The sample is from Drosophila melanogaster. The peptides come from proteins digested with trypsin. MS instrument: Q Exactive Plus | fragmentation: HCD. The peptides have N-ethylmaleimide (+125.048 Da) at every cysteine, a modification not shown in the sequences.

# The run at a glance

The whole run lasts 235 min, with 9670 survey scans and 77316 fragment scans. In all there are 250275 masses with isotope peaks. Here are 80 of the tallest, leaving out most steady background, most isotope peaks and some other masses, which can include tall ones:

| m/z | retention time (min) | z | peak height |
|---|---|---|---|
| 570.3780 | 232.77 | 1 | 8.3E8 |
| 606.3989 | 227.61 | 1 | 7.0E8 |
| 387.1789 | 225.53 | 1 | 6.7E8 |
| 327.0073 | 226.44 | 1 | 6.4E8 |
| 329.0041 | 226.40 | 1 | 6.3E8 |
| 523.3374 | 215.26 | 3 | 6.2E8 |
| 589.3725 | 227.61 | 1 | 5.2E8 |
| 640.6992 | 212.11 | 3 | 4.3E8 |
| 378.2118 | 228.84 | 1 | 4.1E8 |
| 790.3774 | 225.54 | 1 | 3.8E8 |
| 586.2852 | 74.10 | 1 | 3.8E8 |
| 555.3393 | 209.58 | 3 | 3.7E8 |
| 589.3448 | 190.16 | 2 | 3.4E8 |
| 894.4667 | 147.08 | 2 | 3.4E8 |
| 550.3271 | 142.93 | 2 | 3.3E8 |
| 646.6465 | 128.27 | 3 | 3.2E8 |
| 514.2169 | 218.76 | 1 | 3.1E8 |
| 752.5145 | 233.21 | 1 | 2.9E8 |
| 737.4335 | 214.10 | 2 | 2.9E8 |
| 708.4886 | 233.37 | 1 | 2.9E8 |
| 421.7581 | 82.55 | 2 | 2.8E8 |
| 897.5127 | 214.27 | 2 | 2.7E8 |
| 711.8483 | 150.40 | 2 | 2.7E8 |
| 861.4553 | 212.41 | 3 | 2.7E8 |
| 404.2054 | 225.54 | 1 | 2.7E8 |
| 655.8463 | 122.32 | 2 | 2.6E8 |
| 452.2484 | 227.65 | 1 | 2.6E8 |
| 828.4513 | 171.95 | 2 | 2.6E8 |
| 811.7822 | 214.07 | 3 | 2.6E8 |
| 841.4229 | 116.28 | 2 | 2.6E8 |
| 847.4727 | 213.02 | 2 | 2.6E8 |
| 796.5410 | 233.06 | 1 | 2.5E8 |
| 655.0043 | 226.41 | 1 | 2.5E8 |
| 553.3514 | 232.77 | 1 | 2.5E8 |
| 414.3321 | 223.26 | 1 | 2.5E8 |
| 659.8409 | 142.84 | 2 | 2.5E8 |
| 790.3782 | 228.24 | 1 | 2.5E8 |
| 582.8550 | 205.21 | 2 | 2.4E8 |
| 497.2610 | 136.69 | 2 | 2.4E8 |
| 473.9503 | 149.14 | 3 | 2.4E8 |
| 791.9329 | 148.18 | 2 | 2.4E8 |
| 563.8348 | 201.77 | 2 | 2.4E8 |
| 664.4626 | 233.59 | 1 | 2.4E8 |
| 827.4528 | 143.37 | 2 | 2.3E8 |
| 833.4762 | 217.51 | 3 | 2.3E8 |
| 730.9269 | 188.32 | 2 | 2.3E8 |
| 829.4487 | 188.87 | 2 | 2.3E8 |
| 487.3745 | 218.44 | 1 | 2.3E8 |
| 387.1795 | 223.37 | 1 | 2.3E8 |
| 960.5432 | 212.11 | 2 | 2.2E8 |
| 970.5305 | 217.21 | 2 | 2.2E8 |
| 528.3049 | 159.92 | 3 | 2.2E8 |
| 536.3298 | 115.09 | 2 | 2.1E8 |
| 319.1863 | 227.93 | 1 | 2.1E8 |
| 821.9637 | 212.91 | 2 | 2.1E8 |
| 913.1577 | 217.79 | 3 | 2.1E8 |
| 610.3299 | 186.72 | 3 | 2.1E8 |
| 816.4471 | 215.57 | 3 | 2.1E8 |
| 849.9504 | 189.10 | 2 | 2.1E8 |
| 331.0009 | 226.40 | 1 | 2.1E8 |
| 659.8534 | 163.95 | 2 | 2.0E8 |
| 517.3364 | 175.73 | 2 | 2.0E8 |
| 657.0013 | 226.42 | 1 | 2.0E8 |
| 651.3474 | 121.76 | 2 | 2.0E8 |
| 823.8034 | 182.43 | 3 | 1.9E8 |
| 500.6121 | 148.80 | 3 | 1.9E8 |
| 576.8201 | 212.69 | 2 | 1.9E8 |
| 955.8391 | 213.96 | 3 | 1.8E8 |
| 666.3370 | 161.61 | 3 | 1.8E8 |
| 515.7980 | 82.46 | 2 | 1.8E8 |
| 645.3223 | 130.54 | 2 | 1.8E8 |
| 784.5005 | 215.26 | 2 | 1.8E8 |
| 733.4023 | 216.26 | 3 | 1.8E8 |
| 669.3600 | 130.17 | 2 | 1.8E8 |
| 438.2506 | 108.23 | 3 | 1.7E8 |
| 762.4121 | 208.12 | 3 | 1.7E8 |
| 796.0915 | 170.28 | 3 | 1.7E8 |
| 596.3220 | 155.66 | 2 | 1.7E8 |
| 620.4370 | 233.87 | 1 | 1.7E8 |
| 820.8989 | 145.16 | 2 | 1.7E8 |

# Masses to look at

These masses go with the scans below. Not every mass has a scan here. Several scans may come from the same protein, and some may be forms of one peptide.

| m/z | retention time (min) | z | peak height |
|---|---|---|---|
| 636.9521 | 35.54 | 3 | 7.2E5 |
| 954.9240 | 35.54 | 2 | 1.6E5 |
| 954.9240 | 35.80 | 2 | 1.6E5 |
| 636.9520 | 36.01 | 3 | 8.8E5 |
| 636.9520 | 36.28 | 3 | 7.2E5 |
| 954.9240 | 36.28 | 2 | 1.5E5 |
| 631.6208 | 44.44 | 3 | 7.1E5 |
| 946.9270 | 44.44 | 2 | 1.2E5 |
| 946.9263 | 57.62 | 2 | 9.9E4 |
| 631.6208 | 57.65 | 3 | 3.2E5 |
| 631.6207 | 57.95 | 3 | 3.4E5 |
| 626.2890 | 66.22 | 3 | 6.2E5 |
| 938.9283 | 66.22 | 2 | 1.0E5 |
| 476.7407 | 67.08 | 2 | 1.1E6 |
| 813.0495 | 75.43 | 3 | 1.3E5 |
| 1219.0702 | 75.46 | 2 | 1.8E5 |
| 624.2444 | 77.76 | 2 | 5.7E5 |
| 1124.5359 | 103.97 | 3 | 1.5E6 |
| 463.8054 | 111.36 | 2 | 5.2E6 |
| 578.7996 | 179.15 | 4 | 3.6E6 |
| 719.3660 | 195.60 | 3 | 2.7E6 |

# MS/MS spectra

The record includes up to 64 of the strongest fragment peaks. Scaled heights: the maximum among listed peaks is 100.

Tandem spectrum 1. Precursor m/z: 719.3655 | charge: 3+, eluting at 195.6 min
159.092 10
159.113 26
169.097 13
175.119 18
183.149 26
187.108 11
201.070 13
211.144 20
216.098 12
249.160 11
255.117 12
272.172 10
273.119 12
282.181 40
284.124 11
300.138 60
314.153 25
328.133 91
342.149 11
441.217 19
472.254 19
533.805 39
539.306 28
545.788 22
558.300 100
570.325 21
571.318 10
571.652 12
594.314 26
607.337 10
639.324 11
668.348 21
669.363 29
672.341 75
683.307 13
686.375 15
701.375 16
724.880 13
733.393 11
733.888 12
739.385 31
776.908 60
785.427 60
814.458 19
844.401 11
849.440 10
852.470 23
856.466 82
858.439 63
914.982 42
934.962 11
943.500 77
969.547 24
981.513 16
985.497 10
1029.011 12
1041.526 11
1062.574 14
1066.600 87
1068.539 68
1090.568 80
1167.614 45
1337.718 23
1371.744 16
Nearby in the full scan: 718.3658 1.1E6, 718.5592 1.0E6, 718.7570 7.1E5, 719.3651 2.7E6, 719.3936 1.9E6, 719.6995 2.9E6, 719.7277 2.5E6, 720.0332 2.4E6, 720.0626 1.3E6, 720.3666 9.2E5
Ions assigned: 175.119 [y1 +R] | 539.306 [y4 +HNL] | 668.348 [y5 +E] | 739.385 [y6 +A] | 852.470 [y7 +L] | 981.513 [y8 +E] | 1068.539 [y9 +S] | 1167.614 [y10 +V] | 1337.718 [y12 +GL] | 669.363 [y12 2+] | 733.393 [y13 2+ +Q] | 776.908 [y14 2+ +S] | 858.439 [y15 2+ +Y] | 914.982 [y16 2+ +L] | 1029.011 [y17 2+ +C] | 328.133 [b2 +VC] | 441.217 [b3 +L] | 724.880 [y13-NH3 2+] | 849.440 [y15-H2O 2+] | 300.138 [a2] | 273.119 [SQG internal] | 733.888 [y13 2+ M+1]
Ranking:
- VCLYSQGLVSELAEHNLR, very high, 99%
Protein: Protein purity of essence (poe, Q9VLT5)

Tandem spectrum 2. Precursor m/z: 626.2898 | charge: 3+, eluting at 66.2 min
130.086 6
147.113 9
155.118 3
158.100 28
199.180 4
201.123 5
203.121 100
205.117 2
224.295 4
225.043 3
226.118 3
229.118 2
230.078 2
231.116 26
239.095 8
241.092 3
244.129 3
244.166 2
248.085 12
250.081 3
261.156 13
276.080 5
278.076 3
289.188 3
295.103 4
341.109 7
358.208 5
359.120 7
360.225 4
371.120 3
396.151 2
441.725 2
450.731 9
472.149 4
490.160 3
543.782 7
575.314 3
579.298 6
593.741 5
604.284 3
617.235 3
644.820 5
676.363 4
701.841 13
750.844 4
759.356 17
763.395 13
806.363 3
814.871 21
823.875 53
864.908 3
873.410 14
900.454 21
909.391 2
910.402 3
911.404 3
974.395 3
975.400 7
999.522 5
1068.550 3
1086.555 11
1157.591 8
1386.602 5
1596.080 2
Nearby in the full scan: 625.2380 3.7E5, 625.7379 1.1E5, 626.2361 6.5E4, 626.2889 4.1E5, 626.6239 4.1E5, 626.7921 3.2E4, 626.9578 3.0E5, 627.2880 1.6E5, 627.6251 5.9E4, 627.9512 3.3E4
Ions assigned: 147.113 [y1 +K] | 261.156 [y2 +N] | 360.225 [y3 +V] | 575.314 [y5 +SQ] | 676.363 [y6 +T] | 763.395 [y7 +S] | 900.454 [y8 +H] | 450.731 [y8 2+] | 999.522 [y9 +V] | 1086.555 [y10 +S] | 543.782 [y10 2+] | 1157.591 [y11 +A] | 579.298 [y11 2+] | 644.820 [y12 2+ +M] | 701.841 [y13 2+ +N] | 759.356 [y14 2+ +D] | 823.875 [y15 2+ +E] | 873.410 [y16 2+ +V] | 231.116 [b2 +MV] | 130.086 [y1-NH3] | 244.129 [y2-NH3] | 441.725 [y8-H2O 2+] | 1068.550 [y10-H2O] | 750.844 [y14-NH3 2+] | 814.871 [y15-H2O 2+] | 203.121 [a2] | 201.123 [VE-CO internal] | 229.118 [VE internal] | 230.078 [DN internal] | 341.109 [EDN-H2O internal] | 359.120 [EDN internal] | 490.160 [EDNM internal]
Ranking:
- MVEDNMASVHSTSQVNK, very high, 99%
Protein: Protein purity of essence (poe, Q9VLT5)

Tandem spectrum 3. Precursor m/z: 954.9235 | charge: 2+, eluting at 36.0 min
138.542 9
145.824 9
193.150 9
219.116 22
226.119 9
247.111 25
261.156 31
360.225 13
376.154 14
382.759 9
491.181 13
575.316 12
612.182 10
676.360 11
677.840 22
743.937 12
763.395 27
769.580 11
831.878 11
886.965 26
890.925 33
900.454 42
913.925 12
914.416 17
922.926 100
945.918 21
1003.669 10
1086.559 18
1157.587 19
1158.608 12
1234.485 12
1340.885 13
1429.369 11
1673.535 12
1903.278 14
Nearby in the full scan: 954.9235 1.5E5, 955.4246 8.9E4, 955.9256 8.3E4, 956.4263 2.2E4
Relative to scan 2, the neutral mass is about 31.98 Da heavier. Shared peaks include scan 2's y2, y3, y5, y6, y7, y8, y10 and y11.
Ions assigned: 261.156 [y2 +NK] | 360.225 [y3 +V] | 575.316 [y5 +SQ] | 676.360 [y6 +T] | 763.395 [y7 +S] | 900.454 [y8 +H] | 1086.559 [y10 +SV] | 1157.587 [y11 +A] | 831.878 [y15 2+] | 247.111 [b2 +M(+15.99)V] | 376.154 [b3 +E] | 491.181 [b4 +D] | 219.116 [a2] | 922.926 [p-CH4SO 2+] | 945.918 [p-H2O 2+]
Ranking:
- M(+15.99)VEDNM(+15.99)ASVHSTSQVNK, very high, 99%
Protein: Protein purity of essence (poe, Q9VLT5)

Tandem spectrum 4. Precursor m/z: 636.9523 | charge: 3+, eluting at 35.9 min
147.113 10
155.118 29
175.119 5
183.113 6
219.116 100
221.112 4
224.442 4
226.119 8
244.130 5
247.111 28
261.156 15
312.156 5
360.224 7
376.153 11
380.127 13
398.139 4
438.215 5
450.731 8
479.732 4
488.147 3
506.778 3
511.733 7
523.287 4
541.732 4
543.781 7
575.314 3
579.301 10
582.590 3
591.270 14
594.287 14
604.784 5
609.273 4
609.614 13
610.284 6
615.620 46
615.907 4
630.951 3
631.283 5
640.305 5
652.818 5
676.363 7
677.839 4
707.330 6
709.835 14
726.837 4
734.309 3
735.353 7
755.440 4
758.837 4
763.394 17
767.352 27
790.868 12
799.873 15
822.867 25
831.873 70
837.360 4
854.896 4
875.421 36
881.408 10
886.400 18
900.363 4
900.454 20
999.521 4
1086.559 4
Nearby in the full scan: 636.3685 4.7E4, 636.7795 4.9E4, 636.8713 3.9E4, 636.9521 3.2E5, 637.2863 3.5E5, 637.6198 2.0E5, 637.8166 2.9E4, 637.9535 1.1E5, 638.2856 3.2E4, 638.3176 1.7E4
Same neutral mass as scan 3, at another charge and at about the same time. Recurring here: scan 3's y2, y3, y5, y6, y7, y8, y10 and y15 2+.
Ions assigned: 147.113 [y1 +K] | 261.156 [y2 +N] | 360.224 [y3 +V] | 575.314 [y5 +SQ] | 676.363 [y6 +T] | 763.394 [y7 +S] | 900.454 [y8 +H] | 450.731 [y8 2+] | 999.521 [y9 +V] | 1086.559 [y10 +S] | 543.781 [y10 2+] | 579.301 [y11 2+ +A] | 652.818 [y12 2+ +M(+15.99)] | 709.835 [y13 2+ +N] | 767.352 [y14 2+ +D] | 831.873 [y15 2+ +E] | 881.408 [y16 2+ +V] | 247.111 [b2 +M(+15.99)V] | 376.153 [b3 +E] | 244.130 [y2-NH3] | 677.839 [y13-CH4SO 2+] | 735.353 [y14-CH4SO 2+] | 758.837 [y14-NH3 2+] | 799.873 [y15-CH4SO 2+] | 822.867 [y15-H2O 2+] | 183.113 [b2-CH4SO] | 312.156 [b3-CH4SO] | 219.116 [a2] | 615.620 [p-CH4SO 3+] | 630.951 [p-H2O 3+] | 631.283 [p-NH3 3+]
Ranking:
- M(+15.99)VEDNM(+15.99)ASVHSTSQVNK, very high, 99%
Protein: Protein purity of essence (poe, Q9VLT5)

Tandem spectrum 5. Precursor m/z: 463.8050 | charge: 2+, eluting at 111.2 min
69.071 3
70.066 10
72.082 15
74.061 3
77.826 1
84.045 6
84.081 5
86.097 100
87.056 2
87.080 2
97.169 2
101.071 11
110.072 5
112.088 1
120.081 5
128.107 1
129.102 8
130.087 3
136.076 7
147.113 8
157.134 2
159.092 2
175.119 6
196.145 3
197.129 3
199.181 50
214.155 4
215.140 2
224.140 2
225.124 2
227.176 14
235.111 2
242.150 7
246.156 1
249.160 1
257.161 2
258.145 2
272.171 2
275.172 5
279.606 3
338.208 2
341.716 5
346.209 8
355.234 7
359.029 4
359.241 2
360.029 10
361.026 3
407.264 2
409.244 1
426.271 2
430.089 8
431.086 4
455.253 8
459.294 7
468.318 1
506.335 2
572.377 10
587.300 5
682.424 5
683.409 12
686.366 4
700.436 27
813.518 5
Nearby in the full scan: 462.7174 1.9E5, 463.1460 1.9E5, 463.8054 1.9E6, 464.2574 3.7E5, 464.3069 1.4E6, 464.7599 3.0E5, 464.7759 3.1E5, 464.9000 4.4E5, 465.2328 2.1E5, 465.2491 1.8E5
Ions assigned: 147.113 [y1 +K] | 275.172 [y2 +Q] | 346.209 [y3 +A] | 459.294 [y4 +L] | 572.377 [y5 +L] | 700.436 [y6 +Q] | 813.518 [y7 +I] | 407.264 [y7 2+] | 227.176 [b2 +II] | 355.234 [b3 +Q] | 468.318 [b4 +L] | 129.102 [y1-H2O] | 130.087 [y1-NH3] | 257.161 [y2-H2O] | 258.145 [y2-NH3] | 683.409 [y6-NH3] | 338.208 [b3-NH3] | 199.181 [a2] | 214.155 [IQ-CO internal] | 242.150 [IQ internal] | 426.271 [QLLA internal] | 84.045 [immonium Q-NH3] | 84.081 [immonium K-NH3] | 86.097 [immonium L/I] | 101.071 [immonium Q]
Ranking:
- IIQLLAQK, very high, 99%
Protein: Protein purity of essence (poe, Q9VLT5)

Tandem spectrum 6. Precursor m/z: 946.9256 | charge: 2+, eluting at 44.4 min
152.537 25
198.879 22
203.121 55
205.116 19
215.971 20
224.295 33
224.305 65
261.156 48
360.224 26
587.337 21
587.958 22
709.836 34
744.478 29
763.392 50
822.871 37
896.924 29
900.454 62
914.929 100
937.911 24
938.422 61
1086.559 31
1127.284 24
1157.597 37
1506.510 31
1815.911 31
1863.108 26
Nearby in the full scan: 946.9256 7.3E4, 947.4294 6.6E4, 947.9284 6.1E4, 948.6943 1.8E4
Against scan 3, the neutral mass is about 16.00 Da lighter. The peaks in common include scan 3's y2, y3, y7, y8, y10 and y11.
Ions assigned: 261.156 [y2 +NK] | 360.224 [y3 +V] | 763.392 [y7] | 900.454 [y8 +H] | 1086.559 [y10 +SV] | 1157.597 [y11 +A] | 709.836 [y13 2+ +NM(+15.99)] | 822.871 [y15-H2O 2+] | 203.121 [a2] | 914.929 [p-CH4SO 2+] | 937.911 [p-H2O 2+] | 938.422 [p-NH3 2+]
Ranking:
- MVEDNM(+15.99)ASVHSTSQVNK, moderate, 80%
- M(+15.99)VEDNMASVHSTSQVNK, very low, 5%
Protein: Protein purity of essence (poe, Q9VLT5)

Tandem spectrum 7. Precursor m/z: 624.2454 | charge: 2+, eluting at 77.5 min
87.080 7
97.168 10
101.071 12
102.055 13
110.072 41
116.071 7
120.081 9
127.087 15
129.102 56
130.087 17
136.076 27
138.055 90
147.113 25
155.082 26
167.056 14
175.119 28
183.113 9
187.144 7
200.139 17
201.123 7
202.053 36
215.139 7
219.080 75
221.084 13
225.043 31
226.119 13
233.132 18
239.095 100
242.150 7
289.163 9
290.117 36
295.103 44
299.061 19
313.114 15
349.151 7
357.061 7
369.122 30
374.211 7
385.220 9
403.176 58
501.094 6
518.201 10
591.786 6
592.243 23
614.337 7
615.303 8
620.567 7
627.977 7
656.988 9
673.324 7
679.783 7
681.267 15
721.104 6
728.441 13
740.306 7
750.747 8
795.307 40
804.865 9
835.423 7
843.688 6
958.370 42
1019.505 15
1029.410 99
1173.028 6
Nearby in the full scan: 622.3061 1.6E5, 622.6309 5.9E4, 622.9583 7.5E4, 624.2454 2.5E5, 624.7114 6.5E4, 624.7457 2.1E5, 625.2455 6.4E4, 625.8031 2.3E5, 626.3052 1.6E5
Ions assigned: 175.119 [y1 +R] | 403.176 [y2 +C] | 518.201 [y3 +D] | 681.267 [y4 +Y] | 795.307 [y5 +N] | 958.370 [y6 +Y] | 1029.410 [y7 +A] | 219.080 [b2 +AM(+15.99)] | 290.117 [b3 +A] | 155.082 [b2-CH4SO] | 226.119 [b3-CH4SO] | 592.243 [p-CH4SO 2+] | 349.151 [AYN internal] | 136.076 [immonium Y]
Ranking:
- AM(+15.99)AYNYDCR, very high, 99%
Protein: Protein purity of essence (poe, Q9VLT5)

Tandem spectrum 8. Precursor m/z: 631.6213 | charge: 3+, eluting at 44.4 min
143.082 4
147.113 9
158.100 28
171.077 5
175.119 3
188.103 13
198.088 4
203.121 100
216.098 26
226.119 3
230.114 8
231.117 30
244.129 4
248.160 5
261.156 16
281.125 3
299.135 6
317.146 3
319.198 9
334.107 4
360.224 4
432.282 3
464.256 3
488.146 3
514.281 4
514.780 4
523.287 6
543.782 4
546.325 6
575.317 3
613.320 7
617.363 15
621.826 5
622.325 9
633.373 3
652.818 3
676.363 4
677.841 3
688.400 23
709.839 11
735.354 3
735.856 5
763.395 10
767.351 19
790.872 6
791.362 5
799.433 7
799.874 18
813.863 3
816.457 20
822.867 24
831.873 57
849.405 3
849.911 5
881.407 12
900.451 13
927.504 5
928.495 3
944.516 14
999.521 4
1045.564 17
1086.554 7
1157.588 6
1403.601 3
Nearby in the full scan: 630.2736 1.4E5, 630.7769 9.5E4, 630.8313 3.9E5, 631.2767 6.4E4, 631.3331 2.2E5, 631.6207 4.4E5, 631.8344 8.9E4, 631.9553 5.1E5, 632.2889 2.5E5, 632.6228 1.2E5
Against scan 3, this peptide measures about 15.99 Da lighter. Recurring here: that scan's y3, y5, y6, y7, y8, y10, y11 and y15 2+. Moved by the same mass: scan 3's b2 to 231.117.
Ions assigned: 147.113 [y1 +K] | 261.156 [y2 +N] | 360.224 [y3 +V] | 575.317 [y5 +SQ] | 676.363 [y6 +T] | 763.395 [y7 +S] | 900.451 [y8 +H] | 999.521 [y9 +V] | 1086.554 [y10 +S] | 543.782 [y10 2+] | 1157.588 [y11 +A] | 652.818 [y12 2+ +M(+15.99)] | 709.839 [y13 2+ +N] | 767.351 [y14 2+ +D] | 831.873 [y15 2+ +E] | 881.407 [y16 2+ +V] | 231.117 [b2 +MV] | 244.129 [y2-NH3] | 677.841 [y13-CH4SO 2+] | 735.354 [y14-CH4SO 2+] | 799.874 [y15-CH4SO 2+] | 822.867 [y15-H2O 2+] | 849.405 [y16-CH4SO 2+] | 203.121 [a2] | 735.856 [y14-CH4SO 2+ M+1] | 849.911 [y16-CH4SO 2+ M+1]
Ranking:
- MVEDNM(+15.99)ASVHSTSQVNK, very high, 99%
Protein: Protein purity of essence (poe, Q9VLT5)
Likely interfering peptide: NTTQQAANLATK [z=2] - 216.098 [b2] | 248.160 [y2] | 317.146 [b3] | 319.198 [y3] | 432.282 [y4] | 546.325 [y5] | 617.363 [y6] | 688.400 [y7] | 816.457 [y8] | 944.516 [y9] | 1045.564 [y10]

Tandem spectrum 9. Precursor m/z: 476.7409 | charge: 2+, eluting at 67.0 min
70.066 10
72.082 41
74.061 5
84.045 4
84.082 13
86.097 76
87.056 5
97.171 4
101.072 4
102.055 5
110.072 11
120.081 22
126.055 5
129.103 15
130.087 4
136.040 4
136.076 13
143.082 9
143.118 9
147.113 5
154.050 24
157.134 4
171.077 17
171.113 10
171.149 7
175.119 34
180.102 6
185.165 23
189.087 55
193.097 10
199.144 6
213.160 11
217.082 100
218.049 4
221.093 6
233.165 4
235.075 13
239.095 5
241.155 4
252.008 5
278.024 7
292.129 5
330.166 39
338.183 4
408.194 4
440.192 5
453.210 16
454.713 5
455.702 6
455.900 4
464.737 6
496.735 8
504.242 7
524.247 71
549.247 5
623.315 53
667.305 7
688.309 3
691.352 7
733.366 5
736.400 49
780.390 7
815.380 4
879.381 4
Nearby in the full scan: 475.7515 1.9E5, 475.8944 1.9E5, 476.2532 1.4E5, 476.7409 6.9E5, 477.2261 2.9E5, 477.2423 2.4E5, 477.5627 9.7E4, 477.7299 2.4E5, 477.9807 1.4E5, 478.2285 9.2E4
Ions assigned: 175.119 [y1 +R] | 453.210 [y3 +YD] | 524.247 [y4 +A] | 623.315 [y5 +V] | 736.400 [y6 +L] | 217.082 [b2 +SE] | 330.166 [b3 +L] | 189.087 [a2] | 143.118 [VA-CO internal] | 171.113 [VA internal] | 185.165 [LV-CO internal] | 213.160 [LV internal] | 72.082 [immonium V] | 84.045 [immonium E-H2O] | 86.097 [immonium L/I] | 102.055 [immonium E] | 136.076 [immonium Y]
Ranking:
- SELVAYDR, very high, 99%
Protein: Protein purity of essence (poe, Q9VLT5)

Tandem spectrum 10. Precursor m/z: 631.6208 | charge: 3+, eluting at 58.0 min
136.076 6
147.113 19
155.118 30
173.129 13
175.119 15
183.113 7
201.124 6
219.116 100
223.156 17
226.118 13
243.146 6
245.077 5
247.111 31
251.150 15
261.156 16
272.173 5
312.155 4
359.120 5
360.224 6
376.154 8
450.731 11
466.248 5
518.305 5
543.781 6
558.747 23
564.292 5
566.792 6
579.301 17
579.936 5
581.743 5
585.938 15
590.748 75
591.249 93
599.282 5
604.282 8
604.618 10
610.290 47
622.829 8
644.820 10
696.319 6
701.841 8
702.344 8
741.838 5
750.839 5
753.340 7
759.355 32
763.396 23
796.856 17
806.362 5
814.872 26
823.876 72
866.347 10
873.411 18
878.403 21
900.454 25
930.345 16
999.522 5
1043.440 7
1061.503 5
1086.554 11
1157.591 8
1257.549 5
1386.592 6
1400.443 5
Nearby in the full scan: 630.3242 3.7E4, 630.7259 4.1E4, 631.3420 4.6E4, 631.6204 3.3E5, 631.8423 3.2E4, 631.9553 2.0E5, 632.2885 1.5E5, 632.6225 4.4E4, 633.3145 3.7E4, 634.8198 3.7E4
Same precursor as scan 8, but 14 min later. A modification may sit on another residue here, which would move the fragments between the two sites. The peaks in common include scan 8's y2, y3, y7, y8, y9, y10, y10 2+ and y11.
Ions assigned: 147.113 [y1 +K] | 261.156 [y2 +N] | 360.224 [y3 +V] | 763.396 [y7] | 900.454 [y8 +H] | 450.731 [y8 2+] | 999.522 [y9 +V] | 1086.554 [y10 +S] | 543.781 [y10 2+] | 1157.591 [y11 +A] | 579.301 [y11 2+] | 644.820 [y12 2+ +M] | 701.841 [y13 2+ +N] | 759.355 [y14 2+ +D] | 823.876 [y15 2+ +E] | 873.411 [y16 2+ +V] | 247.111 [b2 +M(+15.99)V] | 376.154 [b3 +E] | 243.146 [y2-H2O] | 750.839 [y14-NH3 2+] | 814.872 [y15-H2O 2+] | 183.113 [b2-CH4SO] | 312.155 [b3-CH4SO] | 219.116 [a2] | 610.290 [p-CH4SO 3+] | 245.077 [ED internal] | 359.120 [EDN internal] | 702.344 [y13 2+ M+1]
Ranking:
- M(+15.99)VEDNMASVHSTSQVNK, very high, 99%
Protein: Protein purity of essence (poe, Q9VLT5)

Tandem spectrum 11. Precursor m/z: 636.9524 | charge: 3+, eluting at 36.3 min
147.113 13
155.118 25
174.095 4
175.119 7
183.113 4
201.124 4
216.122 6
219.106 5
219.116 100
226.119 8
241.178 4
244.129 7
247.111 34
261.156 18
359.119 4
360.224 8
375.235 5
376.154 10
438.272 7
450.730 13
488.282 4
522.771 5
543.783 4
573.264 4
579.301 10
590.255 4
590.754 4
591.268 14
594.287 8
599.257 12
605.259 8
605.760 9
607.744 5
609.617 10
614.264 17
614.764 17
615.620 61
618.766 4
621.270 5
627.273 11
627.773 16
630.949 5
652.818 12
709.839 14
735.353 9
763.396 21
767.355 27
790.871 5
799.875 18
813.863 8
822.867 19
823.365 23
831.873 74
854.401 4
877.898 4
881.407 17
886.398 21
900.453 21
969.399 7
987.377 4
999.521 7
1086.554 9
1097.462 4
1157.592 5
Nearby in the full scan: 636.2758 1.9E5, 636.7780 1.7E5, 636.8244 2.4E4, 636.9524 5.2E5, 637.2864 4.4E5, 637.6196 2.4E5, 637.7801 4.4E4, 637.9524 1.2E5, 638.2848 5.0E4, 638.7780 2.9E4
Same precursor as scan 4 and at about the same time. Shared peaks include that scan's y10, y10 2+, y11 2+, y12 2+, y13 2+, y14 2+, y15 2+ and y16 2+.
Ions assigned: 147.113 [y1 +K] | 261.156 [y2 +N] | 360.224 [y3 +V] | 488.282 [y4 +Q] | 763.396 [y7 +STS] | 900.453 [y8 +H] | 450.730 [y8 2+] | 999.521 [y9 +V] | 1086.554 [y10 +S] | 543.783 [y10 2+] | 1157.592 [y11 +A] | 579.301 [y11 2+] | 652.818 [y12 2+ +M(+15.99)] | 709.839 [y13 2+ +N] | 767.355 [y14 2+ +D] | 831.873 [y15 2+ +E] | 881.407 [y16 2+ +V] | 247.111 [b2 +M(+15.99)V] | 376.154 [b3 +E] | 244.129 [y2-NH3] | 735.353 [y14-CH4SO 2+] | 799.875 [y15-CH4SO 2+] | 822.867 [y15-H2O 2+] | 823.365 [y15-NH3 2+] | 183.113 [b2-CH4SO] | 219.116 [a2] | 615.620 [p-CH4SO 3+] | 630.949 [p-H2O 3+] | 359.119 [EDN internal]
Ranking:
- M(+15.99)VEDNM(+15.99)ASVHSTSQVNK, very high, 99%
Protein: Protein purity of essence (poe, Q9VLT5)

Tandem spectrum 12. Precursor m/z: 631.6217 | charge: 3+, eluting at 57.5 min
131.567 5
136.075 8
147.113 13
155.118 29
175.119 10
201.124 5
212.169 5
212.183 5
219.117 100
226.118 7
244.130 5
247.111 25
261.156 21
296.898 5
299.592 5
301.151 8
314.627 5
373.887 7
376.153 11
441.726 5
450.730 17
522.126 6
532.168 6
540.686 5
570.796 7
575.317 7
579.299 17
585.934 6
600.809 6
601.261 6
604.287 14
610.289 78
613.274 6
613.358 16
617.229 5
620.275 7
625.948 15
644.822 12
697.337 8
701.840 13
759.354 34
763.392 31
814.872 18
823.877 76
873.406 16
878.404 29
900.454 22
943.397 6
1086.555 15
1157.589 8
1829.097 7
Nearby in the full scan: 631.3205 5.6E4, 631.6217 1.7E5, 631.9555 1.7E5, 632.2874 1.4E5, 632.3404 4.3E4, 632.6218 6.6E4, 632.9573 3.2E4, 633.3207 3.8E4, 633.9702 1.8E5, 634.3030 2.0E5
The same precursor as scan 8, but 13 min later. A modification may sit on another residue here, which would move the fragments between the two sites. The peaks in common include that scan's y1, y2, y5, y7, y8, y10 and y11.
Ions assigned: 147.113 [y1 +K] | 261.156 [y2 +N] | 575.317 [y5 +SQV] | 763.392 [y7 +ST] | 900.454 [y8 +H] | 450.730 [y8 2+] | 1086.555 [y10 +SV] | 1157.589 [y11 +A] | 579.299 [y11 2+] | 644.822 [y12 2+ +M] | 701.840 [y13 2+ +N] | 759.354 [y14 2+ +D] | 823.877 [y15 2+ +E] | 873.406 [y16 2+ +V] | 247.111 [b2 +M(+15.99)V] | 376.153 [b3 +E] | 244.130 [y2-NH3] | 441.726 [y8-H2O 2+] | 814.872 [y15-H2O 2+] | 219.117 [a2] | 610.289 [p-CH4SO 3+] | 625.948 [p-NH3 3+]
Ranking:
- M(+15.99)VEDNMASVHSTSQVNK, very high, 99%
Protein: Protein purity of essence (poe, Q9VLT5)

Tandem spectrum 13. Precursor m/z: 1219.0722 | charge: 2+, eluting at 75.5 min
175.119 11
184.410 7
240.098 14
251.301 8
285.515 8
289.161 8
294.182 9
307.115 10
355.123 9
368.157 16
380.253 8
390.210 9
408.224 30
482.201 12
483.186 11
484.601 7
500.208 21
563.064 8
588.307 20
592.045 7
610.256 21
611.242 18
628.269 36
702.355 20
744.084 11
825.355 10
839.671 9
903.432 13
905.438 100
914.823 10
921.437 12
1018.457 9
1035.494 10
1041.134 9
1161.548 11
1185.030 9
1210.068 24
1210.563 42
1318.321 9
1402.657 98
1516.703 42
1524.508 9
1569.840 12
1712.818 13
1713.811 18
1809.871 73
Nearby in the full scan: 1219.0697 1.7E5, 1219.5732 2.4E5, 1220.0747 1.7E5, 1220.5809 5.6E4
Ions assigned: 175.119 [y1 +R] | 289.161 [y2 +N] | 390.210 [y3 +T] | 588.307 [y5 +PT] | 702.355 [y6 +N] | 1161.548 [y11] | 1402.657 [y14 +PGS] | 1516.703 [y15 +N] | 1712.818 [y17 +PV] | 1809.871 [y18 +P] | 905.438 [y18 2+] | 500.208 [b4] | 628.269 [b5 +Q] | 921.437 [b8 +PPV] | 1035.494 [b9 +N] | 240.098 [b2-NH3] | 368.157 [b3-NH3] | 482.201 [b4-H2O] | 483.186 [b4-NH3] | 610.256 [b5-H2O] | 611.242 [b5-NH3] | 903.432 [b8-H2O] | 1018.457 [b9-NH3] | 1210.068 [p-H2O 2+] | 1210.563 [p-NH3 2+] | 294.182 [PPV internal] | 408.224 [PPVN internal] | 1713.811 [y17 M+1]
Ranking:
- QQQDQPPVNPGSTTGAENPTTNR, very high, 99%
Protein: Protein purity of essence (poe, Q9VLT5)

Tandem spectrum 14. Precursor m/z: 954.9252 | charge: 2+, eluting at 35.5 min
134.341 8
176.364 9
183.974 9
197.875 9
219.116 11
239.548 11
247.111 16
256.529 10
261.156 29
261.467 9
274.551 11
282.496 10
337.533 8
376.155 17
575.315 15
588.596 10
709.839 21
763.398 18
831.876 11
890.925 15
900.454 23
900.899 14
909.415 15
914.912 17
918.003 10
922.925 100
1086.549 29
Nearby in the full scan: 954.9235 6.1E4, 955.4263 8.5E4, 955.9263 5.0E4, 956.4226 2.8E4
Same neutral mass as scan 11, in a different charge state. Recurring here: scan 11's b2, b3, y2, y7, y8, y10, y13 2+ and y15 2+.
Ions assigned: 261.156 [y2 +NK] | 575.315 [y5 +SQV] | 763.398 [y7 +ST] | 900.454 [y8 +H] | 1086.549 [y10 +SV] | 709.839 [y13 2+ +NM(+15.99)A] | 831.876 [y15 2+ +ED] | 247.111 [b2 +M(+15.99)V] | 376.155 [b3 +E] | 219.116 [a2] | 922.925 [p-CH4SO 2+]
Ranking:
- M(+15.99)VEDNM(+15.99)ASVHSTSQVNK, very high, 99%
Protein: Protein purity of essence (poe, Q9VLT5)

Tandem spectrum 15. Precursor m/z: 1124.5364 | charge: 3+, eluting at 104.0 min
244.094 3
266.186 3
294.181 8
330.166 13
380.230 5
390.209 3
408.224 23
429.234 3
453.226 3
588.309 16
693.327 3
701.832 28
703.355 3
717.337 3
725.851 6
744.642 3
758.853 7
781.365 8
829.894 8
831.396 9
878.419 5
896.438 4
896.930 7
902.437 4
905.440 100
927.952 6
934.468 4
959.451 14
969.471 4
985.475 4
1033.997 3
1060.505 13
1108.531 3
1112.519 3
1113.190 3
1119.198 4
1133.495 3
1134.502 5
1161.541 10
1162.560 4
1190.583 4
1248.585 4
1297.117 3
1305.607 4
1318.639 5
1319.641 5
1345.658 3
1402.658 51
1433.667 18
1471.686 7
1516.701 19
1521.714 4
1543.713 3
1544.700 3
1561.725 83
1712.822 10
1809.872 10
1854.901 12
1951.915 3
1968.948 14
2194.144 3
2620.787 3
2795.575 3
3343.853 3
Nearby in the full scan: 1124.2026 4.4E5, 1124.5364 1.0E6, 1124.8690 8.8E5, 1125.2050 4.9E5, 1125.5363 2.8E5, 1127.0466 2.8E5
Ions assigned: 390.209 [y3 +TNR] | 588.309 [y5 +PT] | 831.396 [y7 +EN] | 902.437 [y8 +A] | 959.451 [y9 +G] | 1060.505 [y10 +T] | 1161.541 [y11 +T] | 1248.585 [y12 +S] | 1305.607 [y13 +G] | 1402.658 [y14 +P] | 701.832 [y14 2+] | 1516.701 [y15 +N] | 758.853 [y15 2+] | 1712.822 [y17 +PV] | 1809.872 [y18 +P] | 905.440 [y18 2+] | 969.471 [y19 2+ +Q] | 1297.117 [y24 2+] | 1471.686 [y27 2+ +AYD] | 330.166 [b3 +SEL] | 429.234 [b4 +V] | 934.468 [b8] | 1190.583 [b10 +QQ] | 1318.639 [b11 +Q] | 1433.667 [b12 +D] | 717.337 [b12 2+] | 1561.725 [b13 +Q] | 781.365 [b13 2+] | 829.894 [b14 2+ +P] | 878.419 [b15 2+ +P] | 1854.901 [b16 +V] | 927.952 [b16 2+] | 1968.948 [b17 +N] | 896.438 [y18-H2O 2+] | 896.930 [y18-NH3 2+] | 1543.713 [b13-H2O] | 1544.700 [b13-NH3] | 1951.915 [b17-NH3] | 244.094 [QD internal] | 294.181 [PPV internal] | 408.224 [PPVN internal] | 1319.641 [b11 M+1]
Ranking:
- SELVAYDRQQQDQPPVNPGSTTGAENPTTNR isolated at M+1, very high, 99%
Protein: Protein purity of essence (poe, Q9VLT5)

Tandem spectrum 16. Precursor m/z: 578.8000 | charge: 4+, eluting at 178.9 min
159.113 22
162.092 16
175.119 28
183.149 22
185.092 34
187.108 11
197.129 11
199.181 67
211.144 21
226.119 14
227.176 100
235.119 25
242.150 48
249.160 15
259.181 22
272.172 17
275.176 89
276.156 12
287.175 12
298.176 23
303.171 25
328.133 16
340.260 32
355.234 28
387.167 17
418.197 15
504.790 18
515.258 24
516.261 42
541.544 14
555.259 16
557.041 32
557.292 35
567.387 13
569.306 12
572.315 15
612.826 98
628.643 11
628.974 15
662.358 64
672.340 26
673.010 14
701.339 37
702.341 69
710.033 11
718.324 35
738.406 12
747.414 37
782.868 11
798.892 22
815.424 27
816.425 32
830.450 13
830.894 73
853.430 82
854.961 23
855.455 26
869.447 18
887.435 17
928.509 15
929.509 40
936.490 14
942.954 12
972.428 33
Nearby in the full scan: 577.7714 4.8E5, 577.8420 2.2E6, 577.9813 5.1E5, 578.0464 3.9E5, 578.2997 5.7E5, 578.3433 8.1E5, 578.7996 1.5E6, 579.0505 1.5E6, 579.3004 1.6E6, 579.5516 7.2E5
Relative to scan 1, this peptide measures about 156.10 Da heavier. Shared peaks include scan 1's b2 and y1. Shifted by that mass, divided by the ion's charge: that scan's y12 2+ to 747.414 (y13 2+ here), y14 2+ to 854.961 (y15 2+ here), y15 2+ to 936.490 (y16 2+ here).
Ions assigned: 175.119 [y1 +R] | 504.790 [y8 2+] | 569.306 [y9 2+ +E] | 612.826 [y10 2+ +S] | 662.358 [y11 2+ +V] | 747.414 [y13 2+ +GL] | 854.961 [y15 2+ +SQ] | 936.490 [y16 2+ +Y] | 328.133 [b2 +VC] | 738.406 [y13-H2O 2+] | 855.455 [y15 2+ M+1]
Ranking:
- VCLYSQGLVSELAEHNLRR, very high, 99%
Protein: Protein purity of essence (poe, Q9VLT5)

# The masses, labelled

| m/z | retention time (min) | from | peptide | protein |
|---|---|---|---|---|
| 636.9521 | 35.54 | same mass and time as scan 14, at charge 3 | M(+15.99)VEDNM(+15.99)ASVHSTSQVNK | poe |
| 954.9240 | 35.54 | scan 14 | M(+15.99)VEDNM(+15.99)ASVHSTSQVNK | poe |
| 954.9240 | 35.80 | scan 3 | M(+15.99)VEDNM(+15.99)ASVHSTSQVNK | poe |
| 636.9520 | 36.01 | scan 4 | M(+15.99)VEDNM(+15.99)ASVHSTSQVNK | poe |
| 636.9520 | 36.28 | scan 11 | M(+15.99)VEDNM(+15.99)ASVHSTSQVNK | poe |
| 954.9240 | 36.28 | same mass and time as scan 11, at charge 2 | M(+15.99)VEDNM(+15.99)ASVHSTSQVNK | poe |
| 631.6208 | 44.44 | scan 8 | MVEDNM(+15.99)ASVHSTSQVNK | poe |
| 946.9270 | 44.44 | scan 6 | MVEDNM(+15.99)ASVHSTSQVNK (site uncertain) | poe |
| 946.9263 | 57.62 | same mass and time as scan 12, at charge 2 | M(+15.99)VEDNMASVHSTSQVNK | poe |
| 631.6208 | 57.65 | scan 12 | M(+15.99)VEDNMASVHSTSQVNK | poe |
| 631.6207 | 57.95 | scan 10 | M(+15.99)VEDNMASVHSTSQVNK | poe |
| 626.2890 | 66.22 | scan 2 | MVEDNMASVHSTSQVNK | poe |
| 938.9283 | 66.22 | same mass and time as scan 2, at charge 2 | MVEDNMASVHSTSQVNK | poe |
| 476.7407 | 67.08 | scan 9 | SELVAYDR | poe |
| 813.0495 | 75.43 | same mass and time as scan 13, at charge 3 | QQQDQPPVNPGSTTGAENPTTNR | poe |
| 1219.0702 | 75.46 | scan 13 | QQQDQPPVNPGSTTGAENPTTNR | poe |
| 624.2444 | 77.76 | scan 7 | AM(+15.99)AYNYDCR | poe |
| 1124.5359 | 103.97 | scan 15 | SELVAYDRQQQDQPPVNPGSTTGAENPTTNR isolated at M+1 | poe |
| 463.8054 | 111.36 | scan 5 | IIQLLAQK | poe |
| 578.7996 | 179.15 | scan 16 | VCLYSQGLVSELAEHNLRR | poe |
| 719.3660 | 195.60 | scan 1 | VCLYSQGLVSELAEHNLR | poe |

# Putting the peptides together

- Scans 1, 2, 3, 4, 5, 6, 7, 8, 9, 10, 11, 12, 13, 14, 15 and 16: 8 peptides of Protein purity of essence (poe, Q9VLT5). These scans cover residues 3909-3933, 3957-3987 and 4005-4032 of its 5322 residues.